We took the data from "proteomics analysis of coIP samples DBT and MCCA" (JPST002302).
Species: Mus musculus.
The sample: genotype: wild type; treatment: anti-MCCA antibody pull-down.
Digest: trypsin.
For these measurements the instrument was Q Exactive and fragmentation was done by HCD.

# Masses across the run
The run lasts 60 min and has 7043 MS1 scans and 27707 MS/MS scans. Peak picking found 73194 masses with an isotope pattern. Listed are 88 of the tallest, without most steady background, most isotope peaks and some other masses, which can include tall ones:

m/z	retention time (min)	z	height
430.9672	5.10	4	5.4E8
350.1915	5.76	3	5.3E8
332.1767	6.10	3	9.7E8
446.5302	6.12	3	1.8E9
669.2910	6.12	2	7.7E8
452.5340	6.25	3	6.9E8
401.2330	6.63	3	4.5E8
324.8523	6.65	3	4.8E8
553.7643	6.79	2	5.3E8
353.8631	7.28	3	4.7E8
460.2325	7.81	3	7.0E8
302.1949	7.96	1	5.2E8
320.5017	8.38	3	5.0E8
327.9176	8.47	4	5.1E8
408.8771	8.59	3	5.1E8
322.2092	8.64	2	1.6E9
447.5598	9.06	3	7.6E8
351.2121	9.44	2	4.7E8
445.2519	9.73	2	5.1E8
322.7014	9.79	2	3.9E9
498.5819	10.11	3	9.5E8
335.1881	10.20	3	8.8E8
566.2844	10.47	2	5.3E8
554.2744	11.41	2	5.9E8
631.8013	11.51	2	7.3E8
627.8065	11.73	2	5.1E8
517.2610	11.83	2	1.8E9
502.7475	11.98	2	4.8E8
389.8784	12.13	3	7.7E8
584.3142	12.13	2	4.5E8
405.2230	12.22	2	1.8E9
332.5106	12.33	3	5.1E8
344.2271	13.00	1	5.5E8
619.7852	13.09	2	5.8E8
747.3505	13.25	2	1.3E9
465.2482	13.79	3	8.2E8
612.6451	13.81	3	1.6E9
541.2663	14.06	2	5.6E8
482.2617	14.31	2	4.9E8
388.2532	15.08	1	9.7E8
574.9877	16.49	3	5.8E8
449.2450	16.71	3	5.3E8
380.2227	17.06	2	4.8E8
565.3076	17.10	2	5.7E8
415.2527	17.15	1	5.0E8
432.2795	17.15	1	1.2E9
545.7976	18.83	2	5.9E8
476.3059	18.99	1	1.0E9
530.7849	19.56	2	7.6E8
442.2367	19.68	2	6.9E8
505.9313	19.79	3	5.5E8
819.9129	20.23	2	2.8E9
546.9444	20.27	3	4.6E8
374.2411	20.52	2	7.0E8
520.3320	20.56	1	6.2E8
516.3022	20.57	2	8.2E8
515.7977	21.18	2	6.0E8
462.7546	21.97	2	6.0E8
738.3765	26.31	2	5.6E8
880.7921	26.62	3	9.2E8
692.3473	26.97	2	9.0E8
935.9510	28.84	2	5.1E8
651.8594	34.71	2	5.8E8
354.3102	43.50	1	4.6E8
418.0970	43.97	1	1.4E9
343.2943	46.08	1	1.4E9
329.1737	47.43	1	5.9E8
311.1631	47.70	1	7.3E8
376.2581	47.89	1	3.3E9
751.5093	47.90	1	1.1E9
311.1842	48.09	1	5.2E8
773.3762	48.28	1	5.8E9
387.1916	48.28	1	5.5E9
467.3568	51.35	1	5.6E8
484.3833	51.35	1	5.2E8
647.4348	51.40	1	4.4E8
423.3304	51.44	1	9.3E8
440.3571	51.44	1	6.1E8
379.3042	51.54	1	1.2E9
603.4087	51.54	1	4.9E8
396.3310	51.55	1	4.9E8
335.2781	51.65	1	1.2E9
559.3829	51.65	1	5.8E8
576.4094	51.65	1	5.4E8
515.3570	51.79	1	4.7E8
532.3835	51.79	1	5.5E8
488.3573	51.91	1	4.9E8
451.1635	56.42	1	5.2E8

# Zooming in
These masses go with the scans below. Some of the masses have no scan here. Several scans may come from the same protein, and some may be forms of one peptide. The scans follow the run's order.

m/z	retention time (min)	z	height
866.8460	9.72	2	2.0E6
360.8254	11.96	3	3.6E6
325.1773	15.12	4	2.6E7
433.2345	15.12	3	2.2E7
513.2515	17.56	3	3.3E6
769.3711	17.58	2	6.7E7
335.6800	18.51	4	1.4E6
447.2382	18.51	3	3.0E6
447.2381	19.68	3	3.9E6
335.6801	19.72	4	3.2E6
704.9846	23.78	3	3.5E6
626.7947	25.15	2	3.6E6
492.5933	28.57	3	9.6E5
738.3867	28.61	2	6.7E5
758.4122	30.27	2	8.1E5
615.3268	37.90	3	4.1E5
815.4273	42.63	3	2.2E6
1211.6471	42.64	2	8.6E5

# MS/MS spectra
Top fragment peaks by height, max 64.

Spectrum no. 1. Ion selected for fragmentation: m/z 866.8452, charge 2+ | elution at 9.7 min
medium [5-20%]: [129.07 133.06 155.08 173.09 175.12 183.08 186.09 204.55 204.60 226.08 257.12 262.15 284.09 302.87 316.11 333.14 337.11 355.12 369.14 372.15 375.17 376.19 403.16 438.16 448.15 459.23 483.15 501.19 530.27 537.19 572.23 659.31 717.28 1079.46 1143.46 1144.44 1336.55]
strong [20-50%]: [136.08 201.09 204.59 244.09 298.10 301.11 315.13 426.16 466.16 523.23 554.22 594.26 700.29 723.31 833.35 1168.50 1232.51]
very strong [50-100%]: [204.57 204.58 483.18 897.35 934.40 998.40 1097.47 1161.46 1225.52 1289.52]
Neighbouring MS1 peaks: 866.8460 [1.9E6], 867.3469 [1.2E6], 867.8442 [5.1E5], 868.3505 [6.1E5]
Best hit: EADQGAYTC[+71.0371]EAM[+15.9949]NSR
Conf.: fairly high, 90%
Source protein: Basement membrane-specific heparan sulfate proteoglycan core protein (Hspg2, Q05793)
Interpreted peaks:
m/z 175.12: y1
m/z 262.15: y2
m/z 376.19: y3
m/z 523.23: y4
m/z 594.26: y5
m/z 723.31: y6
m/z 897.35: y7
m/z 998.40: y8
m/z 1161.46: y9
m/z 1232.51: y10
m/z 1289.52: y11
m/z 201.09: b2
m/z 316.11: b3
m/z 501.19: b5
m/z 572.23: b6
m/z 459.23: y4-CH4SO
m/z 530.27: y5-CH4SO
m/z 659.31: y6-CH4SO
m/z 833.35: y7-CH4SO
m/z 934.40: y8-CH4SO
m/z 1097.47: y9-CH4SO
m/z 1143.46: y9-H2O
m/z 1144.44: y9-NH3
m/z 1168.50: y10-CH4SO
m/z 1225.52: y11-CH4SO
m/z 700.29: y12-H2O++
m/z 183.08: b2-H2O
m/z 298.10: b3-H2O
m/z 426.16: b4-H2O
m/z 483.18: b5-H2O
m/z 554.22: b6-H2O
m/z 717.28: b7-H2O
m/z 173.09: a2
m/z 129.07: internal GA
m/z 186.09: internal QG
m/z 244.09: internal DQ
m/z 257.12: internal QGA
m/z 301.11: internal DQG
m/z 315.13: internal ADQ
m/z 372.15: internal ADQG
m/z 136.08: immonium Y

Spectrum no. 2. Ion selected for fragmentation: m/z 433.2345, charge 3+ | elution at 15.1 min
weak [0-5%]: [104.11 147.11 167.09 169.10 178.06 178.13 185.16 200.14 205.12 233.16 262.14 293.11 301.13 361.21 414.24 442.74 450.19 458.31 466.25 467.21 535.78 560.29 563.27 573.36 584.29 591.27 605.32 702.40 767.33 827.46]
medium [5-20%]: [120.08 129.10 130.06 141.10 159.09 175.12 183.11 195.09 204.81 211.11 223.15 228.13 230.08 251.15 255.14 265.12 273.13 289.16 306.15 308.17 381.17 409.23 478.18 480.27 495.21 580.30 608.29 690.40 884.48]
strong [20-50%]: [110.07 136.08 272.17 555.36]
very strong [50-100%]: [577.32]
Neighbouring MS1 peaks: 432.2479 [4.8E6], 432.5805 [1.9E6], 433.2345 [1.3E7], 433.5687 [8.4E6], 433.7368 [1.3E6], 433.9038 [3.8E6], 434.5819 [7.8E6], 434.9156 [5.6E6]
Best hit: LNWGHIPAHPR
Conf.: high, 99%
Source protein: Basement membrane-specific heparan sulfate proteoglycan core protein (Hspg2, Q05793)
Interpreted peaks:
m/z 175.12: y1
m/z 272.17: y2
m/z 409.23: y3
m/z 205.12: y3++
m/z 480.27: y4
m/z 577.32: y5
m/z 289.16: y5++
m/z 690.40: y6
m/z 827.46: y7
m/z 414.24: y7++
m/z 884.48: y8
m/z 442.74: y8++
m/z 535.78: y9++
m/z 228.13: b2
m/z 608.29: b5
m/z 255.14: y2-NH3
m/z 560.29: y5-NH3
m/z 584.29: y10-NH3++
m/z 211.11: b2-NH3
m/z 591.27: b5-NH3
m/z 200.14: a2
m/z 580.30: a5
m/z 141.10: internal PA-CO
m/z 167.09: internal GH-CO
m/z 169.10: internal PA
m/z 195.09: internal GH
m/z 223.15: internal HI-CO
m/z 251.15: internal HI
m/z 273.13: internal NW-CO
m/z 301.13: internal NW
m/z 306.15: internal PAH
m/z 308.17: internal GHI
m/z 381.17: internal WGH
m/z 495.21: internal NWGH
m/z 110.07: immonium H
m/z 159.09: immonium W

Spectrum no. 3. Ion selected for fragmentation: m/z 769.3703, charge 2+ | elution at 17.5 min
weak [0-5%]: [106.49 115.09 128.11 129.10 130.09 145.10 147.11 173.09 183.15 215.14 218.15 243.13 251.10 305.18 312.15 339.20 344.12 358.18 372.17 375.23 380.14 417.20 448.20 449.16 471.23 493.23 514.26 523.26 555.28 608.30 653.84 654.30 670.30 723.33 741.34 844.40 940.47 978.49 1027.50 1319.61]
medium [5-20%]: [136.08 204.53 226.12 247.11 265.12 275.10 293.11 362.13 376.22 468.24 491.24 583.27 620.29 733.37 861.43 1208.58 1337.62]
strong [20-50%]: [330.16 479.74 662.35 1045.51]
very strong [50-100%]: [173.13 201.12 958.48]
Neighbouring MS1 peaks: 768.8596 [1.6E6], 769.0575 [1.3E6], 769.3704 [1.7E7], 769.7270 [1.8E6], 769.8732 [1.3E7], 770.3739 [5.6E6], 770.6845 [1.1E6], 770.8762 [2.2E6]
Best hit: SIEYSPQLEDASAK
Conf.: high, 99%
Source protein: Basement membrane-specific heparan sulfate proteoglycan core protein (Hspg2, Q05793)
Interpreted peaks:
m/z 147.11: y1
m/z 218.15: y2
m/z 305.18: y3
m/z 376.22: y4
m/z 491.24: y5
m/z 620.29: y6
m/z 733.37: y7
m/z 861.43: y8
m/z 958.48: y9
m/z 479.74: y9++
m/z 1045.51: y10
m/z 523.26: y10++
m/z 1208.58: y11
m/z 1337.62: y12
m/z 201.12: b2
m/z 330.16: b3
m/z 493.23: b4
m/z 129.10: y1-H2O
m/z 130.09: y1-NH3
m/z 844.40: y8-NH3
m/z 940.47: y9-H2O
m/z 471.23: y9-NH3++
m/z 1027.50: y10-H2O
m/z 514.26: y10-H2O++
m/z 1319.61: y12-H2O
m/z 312.15: b3-H2O
m/z 173.13: a2
m/z 215.14: internal IE-CO
m/z 226.12: internal PQ
m/z 243.13: internal IE
m/z 251.10: internal YS
m/z 265.12: internal EY-CO
m/z 275.10: internal EY-H2O
m/z 293.11: internal EY
m/z 339.20: internal PQL
m/z 362.13: internal EYS-H2O
m/z 380.14: internal EYS
m/z 468.24: internal PQLE
m/z 583.27: internal PQLED
m/z 136.08: immonium Y

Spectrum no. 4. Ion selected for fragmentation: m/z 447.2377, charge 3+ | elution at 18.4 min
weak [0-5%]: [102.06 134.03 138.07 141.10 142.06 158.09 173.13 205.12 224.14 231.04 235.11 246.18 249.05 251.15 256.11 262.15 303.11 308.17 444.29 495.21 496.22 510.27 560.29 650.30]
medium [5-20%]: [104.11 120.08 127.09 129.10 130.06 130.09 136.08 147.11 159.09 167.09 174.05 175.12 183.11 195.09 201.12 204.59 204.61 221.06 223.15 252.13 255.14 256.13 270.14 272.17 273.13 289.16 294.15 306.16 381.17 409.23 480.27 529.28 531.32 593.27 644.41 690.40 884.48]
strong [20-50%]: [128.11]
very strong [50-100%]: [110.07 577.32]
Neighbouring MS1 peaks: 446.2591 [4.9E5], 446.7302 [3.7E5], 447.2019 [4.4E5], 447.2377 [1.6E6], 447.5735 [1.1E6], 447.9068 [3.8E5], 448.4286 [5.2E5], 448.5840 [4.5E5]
Relative to scan 2, this peptide measures about 42.01 Da heavier. The peaks in common include that scan's y2, y3, y3++, y4, y5, y5++, y6 and y8. Moved by the same mass: that scan's b2 to 270.14, b5 to 650.30.
Best hit: [+42.0106]-LNWGHIPAHPR
Conf.: fairly high, 85%
Source protein: Basement membrane-specific heparan sulfate proteoglycan core protein (Hspg2, Q05793)
Interpreted peaks:
m/z 175.12: y1
m/z 272.17: y2
m/z 409.23: y3
m/z 205.12: y3++
m/z 480.27: y4
m/z 577.32: y5
m/z 289.16: y5++
m/z 690.40: y6
m/z 884.48: y8
m/z 270.14: b2
m/z 650.30: b5
m/z 158.09: y1-NH3
m/z 255.14: y2-NH3
m/z 560.29: y5-NH3
m/z 252.13: b2-H2O
m/z 496.22: b4-NH3
m/z 128.11: a1
m/z 167.09: internal GH-CO
m/z 195.09: internal GH
m/z 223.15: internal HI-CO
m/z 251.15: internal HI
m/z 306.16: internal PAH
m/z 308.17: internal GHI
m/z 381.17: internal WGH
m/z 495.21: internal NWGH
m/z 110.07: immonium H
m/z 159.09: immonium W

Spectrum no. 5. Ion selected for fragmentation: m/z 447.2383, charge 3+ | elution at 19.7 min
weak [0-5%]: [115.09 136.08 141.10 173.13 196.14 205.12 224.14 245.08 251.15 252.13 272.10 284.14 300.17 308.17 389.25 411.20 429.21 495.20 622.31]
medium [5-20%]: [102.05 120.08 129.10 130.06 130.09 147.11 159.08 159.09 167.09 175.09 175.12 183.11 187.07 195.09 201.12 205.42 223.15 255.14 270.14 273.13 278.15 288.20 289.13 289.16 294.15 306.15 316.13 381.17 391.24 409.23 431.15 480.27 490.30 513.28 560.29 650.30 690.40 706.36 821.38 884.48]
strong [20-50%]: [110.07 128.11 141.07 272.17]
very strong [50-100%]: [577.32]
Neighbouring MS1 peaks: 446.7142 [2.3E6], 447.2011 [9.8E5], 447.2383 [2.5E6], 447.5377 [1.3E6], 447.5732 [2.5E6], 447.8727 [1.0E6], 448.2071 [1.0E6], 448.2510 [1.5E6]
Same precursor as scan 4. Recurring here: scan 4's y2, y3, y3++, y4, y5, y5++, y6 and y8.
Best hit: [+42.0106]-LNWGHIPAHPR
Conf.: fairly high, 90%
Source protein: Basement membrane-specific heparan sulfate proteoglycan core protein (Hspg2, Q05793)
Interpreted peaks:
m/z 175.12: y1
m/z 272.17: y2
m/z 409.23: y3
m/z 205.12: y3++
m/z 480.27: y4
m/z 577.32: y5
m/z 289.16: y5++
m/z 690.40: y6
m/z 884.48: y8
m/z 270.14: b2
m/z 650.30: b5
m/z 255.14: y2-NH3
m/z 560.29: y5-NH3
m/z 252.13: b2-H2O
m/z 128.11: a1
m/z 622.31: a5
m/z 167.09: internal GH-CO
m/z 195.09: internal GH
m/z 223.15: internal HI-CO
m/z 251.15: internal HI
m/z 306.15: internal PAH
m/z 308.17: internal GHI
m/z 381.17: internal WGH
m/z 495.20: internal NWGH
m/z 110.07: immonium H
m/z 159.09: immonium W

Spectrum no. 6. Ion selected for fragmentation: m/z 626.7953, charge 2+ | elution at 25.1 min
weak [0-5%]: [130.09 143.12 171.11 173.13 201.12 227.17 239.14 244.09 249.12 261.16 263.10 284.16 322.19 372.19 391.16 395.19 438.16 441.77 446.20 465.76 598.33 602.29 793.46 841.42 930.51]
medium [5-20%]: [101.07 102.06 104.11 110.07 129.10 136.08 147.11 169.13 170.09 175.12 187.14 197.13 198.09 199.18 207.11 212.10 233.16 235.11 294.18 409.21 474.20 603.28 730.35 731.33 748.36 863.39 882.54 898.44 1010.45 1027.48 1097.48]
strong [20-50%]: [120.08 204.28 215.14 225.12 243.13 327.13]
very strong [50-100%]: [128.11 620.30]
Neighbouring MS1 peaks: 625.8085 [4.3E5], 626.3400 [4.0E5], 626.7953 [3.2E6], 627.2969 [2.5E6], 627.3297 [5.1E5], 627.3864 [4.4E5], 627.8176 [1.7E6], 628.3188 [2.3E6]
Best hit: [+42.0106]-LSFDQPNDFK
Conf.: fairly high, 85%
Source protein: Basement membrane-specific heparan sulfate proteoglycan core protein (Hspg2, Q05793)
Interpreted peaks:
m/z 147.11: y1
m/z 294.18: y2
m/z 409.21: y3
m/z 620.30: y5
m/z 748.36: y6
m/z 863.39: y7
m/z 1010.45: y8
m/z 1097.48: y9
m/z 243.13: b2
m/z 129.10: y1-H2O
m/z 130.09: y1-NH3
m/z 602.29: y5-H2O
m/z 603.28: y5-NH3
m/z 731.33: y6-NH3
m/z 225.12: b2-H2O
m/z 372.19: b3-H2O
m/z 128.11: a1
m/z 215.14: a2
m/z 207.11: internal SF-CO
m/z 212.10: internal PN
m/z 235.11: internal SF
m/z 244.09: internal DQ
m/z 263.10: internal FD
m/z 327.13: internal PND
m/z 391.16: internal FDQ
m/z 474.20: internal PNDF
m/z 101.07: immonium Q
m/z 120.08: immonium F

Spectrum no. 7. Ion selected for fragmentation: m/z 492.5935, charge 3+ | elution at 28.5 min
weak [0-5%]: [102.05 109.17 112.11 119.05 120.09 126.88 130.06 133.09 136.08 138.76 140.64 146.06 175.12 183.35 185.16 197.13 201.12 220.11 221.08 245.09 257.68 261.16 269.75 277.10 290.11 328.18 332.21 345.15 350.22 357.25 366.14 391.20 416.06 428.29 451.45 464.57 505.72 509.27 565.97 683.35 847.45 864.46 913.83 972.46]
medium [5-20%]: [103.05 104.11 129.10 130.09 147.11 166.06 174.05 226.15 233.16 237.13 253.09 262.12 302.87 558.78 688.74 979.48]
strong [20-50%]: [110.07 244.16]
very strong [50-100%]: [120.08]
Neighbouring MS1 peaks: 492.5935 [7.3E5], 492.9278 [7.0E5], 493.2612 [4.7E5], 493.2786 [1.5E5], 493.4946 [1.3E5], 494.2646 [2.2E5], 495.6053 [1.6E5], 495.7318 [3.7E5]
Best hit: FLVHDAFW[+31.9898]ALPK
Conf.: fairly high, 85%
Source protein: Basement membrane-specific heparan sulfate proteoglycan core protein (Hspg2, Q05793)
Interpreted peaks:
m/z 147.11: y1
m/z 244.16: y2
m/z 357.25: y3
m/z 428.29: y4
m/z 864.46: y7
m/z 979.48: y8
m/z 558.78: y9++
m/z 261.16: b2
m/z 683.35: b6
m/z 129.10: y1-H2O
m/z 130.09: y1-NH3
m/z 226.15: y2-H2O
m/z 233.16: a2
m/z 237.13: internal VH
m/z 253.09: internal HD
m/z 262.12: internal W[+31.9898]A-CO
m/z 290.11: internal W[+31.9898]A
m/z 350.22: internal LVH
m/z 366.14: internal FW[+31.9898]
m/z 110.07: immonium H
m/z 120.08: immonium F

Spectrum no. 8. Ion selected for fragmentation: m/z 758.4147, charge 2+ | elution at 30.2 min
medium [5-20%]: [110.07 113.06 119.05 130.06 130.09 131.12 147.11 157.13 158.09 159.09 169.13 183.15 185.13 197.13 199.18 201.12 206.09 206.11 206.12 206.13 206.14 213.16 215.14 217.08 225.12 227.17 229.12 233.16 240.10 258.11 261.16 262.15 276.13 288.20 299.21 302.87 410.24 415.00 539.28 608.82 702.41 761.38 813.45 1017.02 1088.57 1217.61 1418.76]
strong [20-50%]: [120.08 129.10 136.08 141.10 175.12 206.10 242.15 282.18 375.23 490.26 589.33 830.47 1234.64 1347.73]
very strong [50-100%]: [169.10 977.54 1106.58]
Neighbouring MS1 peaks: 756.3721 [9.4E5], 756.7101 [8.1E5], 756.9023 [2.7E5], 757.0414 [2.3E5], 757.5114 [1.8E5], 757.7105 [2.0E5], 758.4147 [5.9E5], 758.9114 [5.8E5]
Best hit: PALQEFQLVDLSR
Conf.: high, 99%
Source protein: Basement membrane-specific heparan sulfate proteoglycan core protein (Hspg2, Q05793)
Interpreted peaks:
m/z 175.12: y1
m/z 262.15: y2
m/z 375.23: y3
m/z 490.26: y4
m/z 589.33: y5
m/z 702.41: y6
m/z 830.47: y7
m/z 977.54: y8
m/z 1106.58: y9
m/z 1234.64: y10
m/z 1347.73: y11
m/z 1418.76: y12
m/z 169.10: b2
m/z 282.18: b3
m/z 410.24: b4
m/z 539.28: b5
m/z 158.09: y1-NH3
m/z 813.45: y7-NH3
m/z 1088.57: y9-H2O
m/z 1217.61: y10-NH3
m/z 608.82: y10-H2O++
m/z 141.10: a2
m/z 157.13: internal AL-CO
m/z 185.13: internal AL
m/z 201.12: internal LS
m/z 213.16: internal LV
m/z 229.12: internal DL
m/z 240.10: internal QE-H2O
m/z 242.15: internal LQ
m/z 258.11: internal QE
m/z 276.13: internal FQ
m/z 120.08: immonium F

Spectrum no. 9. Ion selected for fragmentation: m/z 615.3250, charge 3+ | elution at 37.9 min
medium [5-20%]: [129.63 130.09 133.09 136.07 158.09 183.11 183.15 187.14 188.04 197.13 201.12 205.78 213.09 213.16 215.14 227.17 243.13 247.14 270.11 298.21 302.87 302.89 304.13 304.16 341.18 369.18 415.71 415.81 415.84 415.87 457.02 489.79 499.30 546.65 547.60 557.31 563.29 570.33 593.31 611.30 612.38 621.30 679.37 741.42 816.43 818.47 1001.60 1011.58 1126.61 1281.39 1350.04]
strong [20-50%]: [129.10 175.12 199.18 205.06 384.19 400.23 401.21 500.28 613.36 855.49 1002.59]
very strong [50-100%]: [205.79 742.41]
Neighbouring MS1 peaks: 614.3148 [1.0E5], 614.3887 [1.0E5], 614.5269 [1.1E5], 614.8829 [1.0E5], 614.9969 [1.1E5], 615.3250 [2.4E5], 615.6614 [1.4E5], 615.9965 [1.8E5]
Best hit: GM[+15.9949]VFGIPDGVLELVPQ[+0.9840]R
Conf.: high, 99%
Source protein: Basement membrane-specific heparan sulfate proteoglycan core protein (Hspg2, Q05793)
Interpreted peaks:
m/z 175.12: y1
m/z 304.16: y2
m/z 401.21: y3
m/z 500.28: y4
m/z 613.36: y5
m/z 742.41: y6
m/z 855.49: y7
m/z 1011.58: y9
m/z 1126.61: y10
m/z 205.06: b2
m/z 304.13: b3
m/z 621.30: b6
m/z 158.09: y1-NH3
m/z 384.19: y3-NH3
m/z 557.31: b6-CH4SO
m/z 270.11: internal PDG
m/z 369.18: internal PDGV
m/z 611.30: internal PDGVLE

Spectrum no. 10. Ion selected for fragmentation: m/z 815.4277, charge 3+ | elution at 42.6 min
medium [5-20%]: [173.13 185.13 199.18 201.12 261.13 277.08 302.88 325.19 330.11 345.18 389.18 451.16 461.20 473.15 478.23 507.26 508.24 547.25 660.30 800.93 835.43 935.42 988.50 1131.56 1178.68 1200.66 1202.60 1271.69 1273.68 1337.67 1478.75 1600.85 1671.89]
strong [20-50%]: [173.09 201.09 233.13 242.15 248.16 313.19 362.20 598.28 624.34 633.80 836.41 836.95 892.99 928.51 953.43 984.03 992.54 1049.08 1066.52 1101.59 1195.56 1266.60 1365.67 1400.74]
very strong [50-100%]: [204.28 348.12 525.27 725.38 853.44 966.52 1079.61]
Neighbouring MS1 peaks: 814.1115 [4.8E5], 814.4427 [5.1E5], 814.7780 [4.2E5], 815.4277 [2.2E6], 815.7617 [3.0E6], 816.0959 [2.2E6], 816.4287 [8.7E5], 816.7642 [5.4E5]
Best hit: AEM[+15.9949]LQALASLEAVLLQTVYNTK + a sodium ion in place of a proton (+21.982 Da) (site open)
Conf.: fairly high, 90%
Source protein: Basement membrane-specific heparan sulfate proteoglycan core protein (Hspg2, Q05793)
Interpreted peaks:
m/z 248.16: y2
m/z 362.20: y3
m/z 525.27: y4
m/z 624.34: y5
m/z 725.38: y6
m/z 853.44: y7
m/z 966.52: y8
m/z 1079.61: y9
m/z 1178.68: y10
m/z 1400.74: y12
m/z 1600.85: y14
m/z 800.93: y14++
m/z 1671.89: y15
m/z 892.99: y16++
m/z 928.51: y17++
m/z 992.54: y18++
m/z 1049.08: y19++
m/z 201.09: b2
m/z 348.12: b3
m/z 461.20: b4
m/z 660.30: b6
m/z 1195.56: b11
m/z 1266.60: b12
m/z 1365.67: b13
m/z 1478.75: b14
m/z 345.18: y3-NH3
m/z 507.26: y4-H2O
m/z 508.24: y4-NH3
m/z 835.43: y7-H2O
m/z 836.41: y7-NH3
m/z 984.03: y18-NH3++
m/z 330.11: b3-H2O
m/z 1131.56: b11-CH4SO
m/z 1202.60: b12-CH4SO
m/z 173.09: a2
m/z 1337.67: a13
m/z 173.13: internal SL-CO
m/z 185.13: internal AL
m/z 201.12: internal SL
m/z 233.13: internal M[+15.9949]L-CO
m/z 242.15: internal LQ
m/z 261.13: internal M[+15.9949]L
m/z 277.08: internal EM[+15.9949]
m/z 313.19: internal LQA
m/z 389.18: internal M[+15.9949]LQ
m/z 478.23: internal TVYN

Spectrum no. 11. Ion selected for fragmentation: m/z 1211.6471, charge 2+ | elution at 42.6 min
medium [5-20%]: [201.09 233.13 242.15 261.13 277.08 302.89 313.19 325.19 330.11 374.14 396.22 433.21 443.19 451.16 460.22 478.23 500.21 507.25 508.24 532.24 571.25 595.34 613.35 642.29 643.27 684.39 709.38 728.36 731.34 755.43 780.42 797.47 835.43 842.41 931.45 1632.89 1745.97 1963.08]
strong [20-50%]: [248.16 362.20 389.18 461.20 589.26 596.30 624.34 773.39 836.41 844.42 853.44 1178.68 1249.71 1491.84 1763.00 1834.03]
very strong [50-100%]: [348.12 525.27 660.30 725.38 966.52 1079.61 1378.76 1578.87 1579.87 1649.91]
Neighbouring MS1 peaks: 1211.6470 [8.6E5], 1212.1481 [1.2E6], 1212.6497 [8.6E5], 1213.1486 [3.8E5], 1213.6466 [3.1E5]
Against scan 10, the neutral mass is about 21.98 Da lighter. Shared peaks include that scan's y3, y4, y5, y6, y7, y8, y9 and y10. Moved by the same mass: scan 10's y12 to 1378.76, y14 to 1578.87, y15 to 1649.91.
Best hit: AEM[+15.9949]LQALASLEAVLLQTVYNTK
Conf.: high, 99%
Source protein: Basement membrane-specific heparan sulfate proteoglycan core protein (Hspg2, Q05793)
Interpreted peaks:
m/z 248.16: y2
m/z 362.20: y3
m/z 525.27: y4
m/z 624.34: y5
m/z 725.38: y6
m/z 853.44: y7
m/z 966.52: y8
m/z 1079.61: y9
m/z 1178.68: y10
m/z 1249.71: y11
m/z 1378.76: y12
m/z 1491.84: y13
m/z 1578.87: y14
m/z 1649.91: y15
m/z 1763.00: y16
m/z 1834.03: y17
m/z 201.09: b2
m/z 348.12: b3
m/z 461.20: b4
m/z 589.26: b5
m/z 660.30: b6
m/z 773.39: b7
m/z 844.42: b8
m/z 931.45: b9
m/z 507.25: y4-H2O
m/z 508.24: y4-NH3
m/z 835.43: y7-H2O
m/z 836.41: y7-NH3
m/z 1632.89: y15-NH3
m/z 1745.97: y16-NH3
m/z 330.11: b3-H2O
m/z 443.19: b4-H2O
m/z 571.25: b5-H2O
m/z 596.30: b6-CH4SO
m/z 642.29: b6-H2O
m/z 643.27: b6-NH3
m/z 709.38: b7-CH4SO
m/z 433.21: a4
m/z 233.13: internal M[+15.9949]L-CO
m/z 242.15: internal LQ
m/z 261.13: internal M[+15.9949]L
m/z 277.08: internal EM[+15.9949]
m/z 313.19: internal LQA
m/z 389.18: internal M[+15.9949]LQ
m/z 460.22: internal M[+15.9949]LQA
m/z 478.23: internal TVYN
m/z 1579.87: y14 isotope

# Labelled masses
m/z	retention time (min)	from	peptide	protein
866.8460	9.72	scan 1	EADQGAYTC[+71.0371]EAM[+15.9949]NSR	Hspg2
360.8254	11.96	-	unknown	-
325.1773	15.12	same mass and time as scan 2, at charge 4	LNWGHIPAHPR	Hspg2
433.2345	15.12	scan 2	LNWGHIPAHPR	Hspg2
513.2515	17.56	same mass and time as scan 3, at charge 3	SIEYSPQLEDASAK	Hspg2
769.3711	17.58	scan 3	SIEYSPQLEDASAK	Hspg2
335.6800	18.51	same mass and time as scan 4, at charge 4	[+42.0106]-LNWGHIPAHPR	Hspg2
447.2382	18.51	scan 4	[+42.0106]-LNWGHIPAHPR	Hspg2
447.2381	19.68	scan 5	[+42.0106]-LNWGHIPAHPR	Hspg2
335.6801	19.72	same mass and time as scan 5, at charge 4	[+42.0106]-LNWGHIPAHPR	Hspg2
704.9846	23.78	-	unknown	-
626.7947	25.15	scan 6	[+42.0106]-LSFDQPNDFK	Hspg2
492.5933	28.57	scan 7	FLVHDAFW[+31.9898]ALPK	Hspg2
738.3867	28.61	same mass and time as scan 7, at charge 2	FLVHDAFW[+31.9898]ALPK	Hspg2
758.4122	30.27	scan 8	PALQEFQLVDLSR	Hspg2
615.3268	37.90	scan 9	GM[+15.9949]VFGIPDGVLELVPQ[+0.9840]R	Hspg2
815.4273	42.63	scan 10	AEM[+15.9949]LQALASLEAVLLQTVYNTK with a sodium ion in place of a proton (+21.982 Da) (unlocalised)	Hspg2
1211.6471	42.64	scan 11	AEM[+15.9949]LQALASLEAVLLQTVYNTK	Hspg2

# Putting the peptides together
- Scans 1, 2, 3, 4, 5, 6, 7, 8, 9, 10 and 11: 8 peptides of Basement membrane-specific heparan sulfate proteoglycan core protein (Hspg2, Q05793). These scans cover residues 93-106, 442-452, 471-502, 542-551, 575-587, 589-600 and 680-701 of its 3707 residues.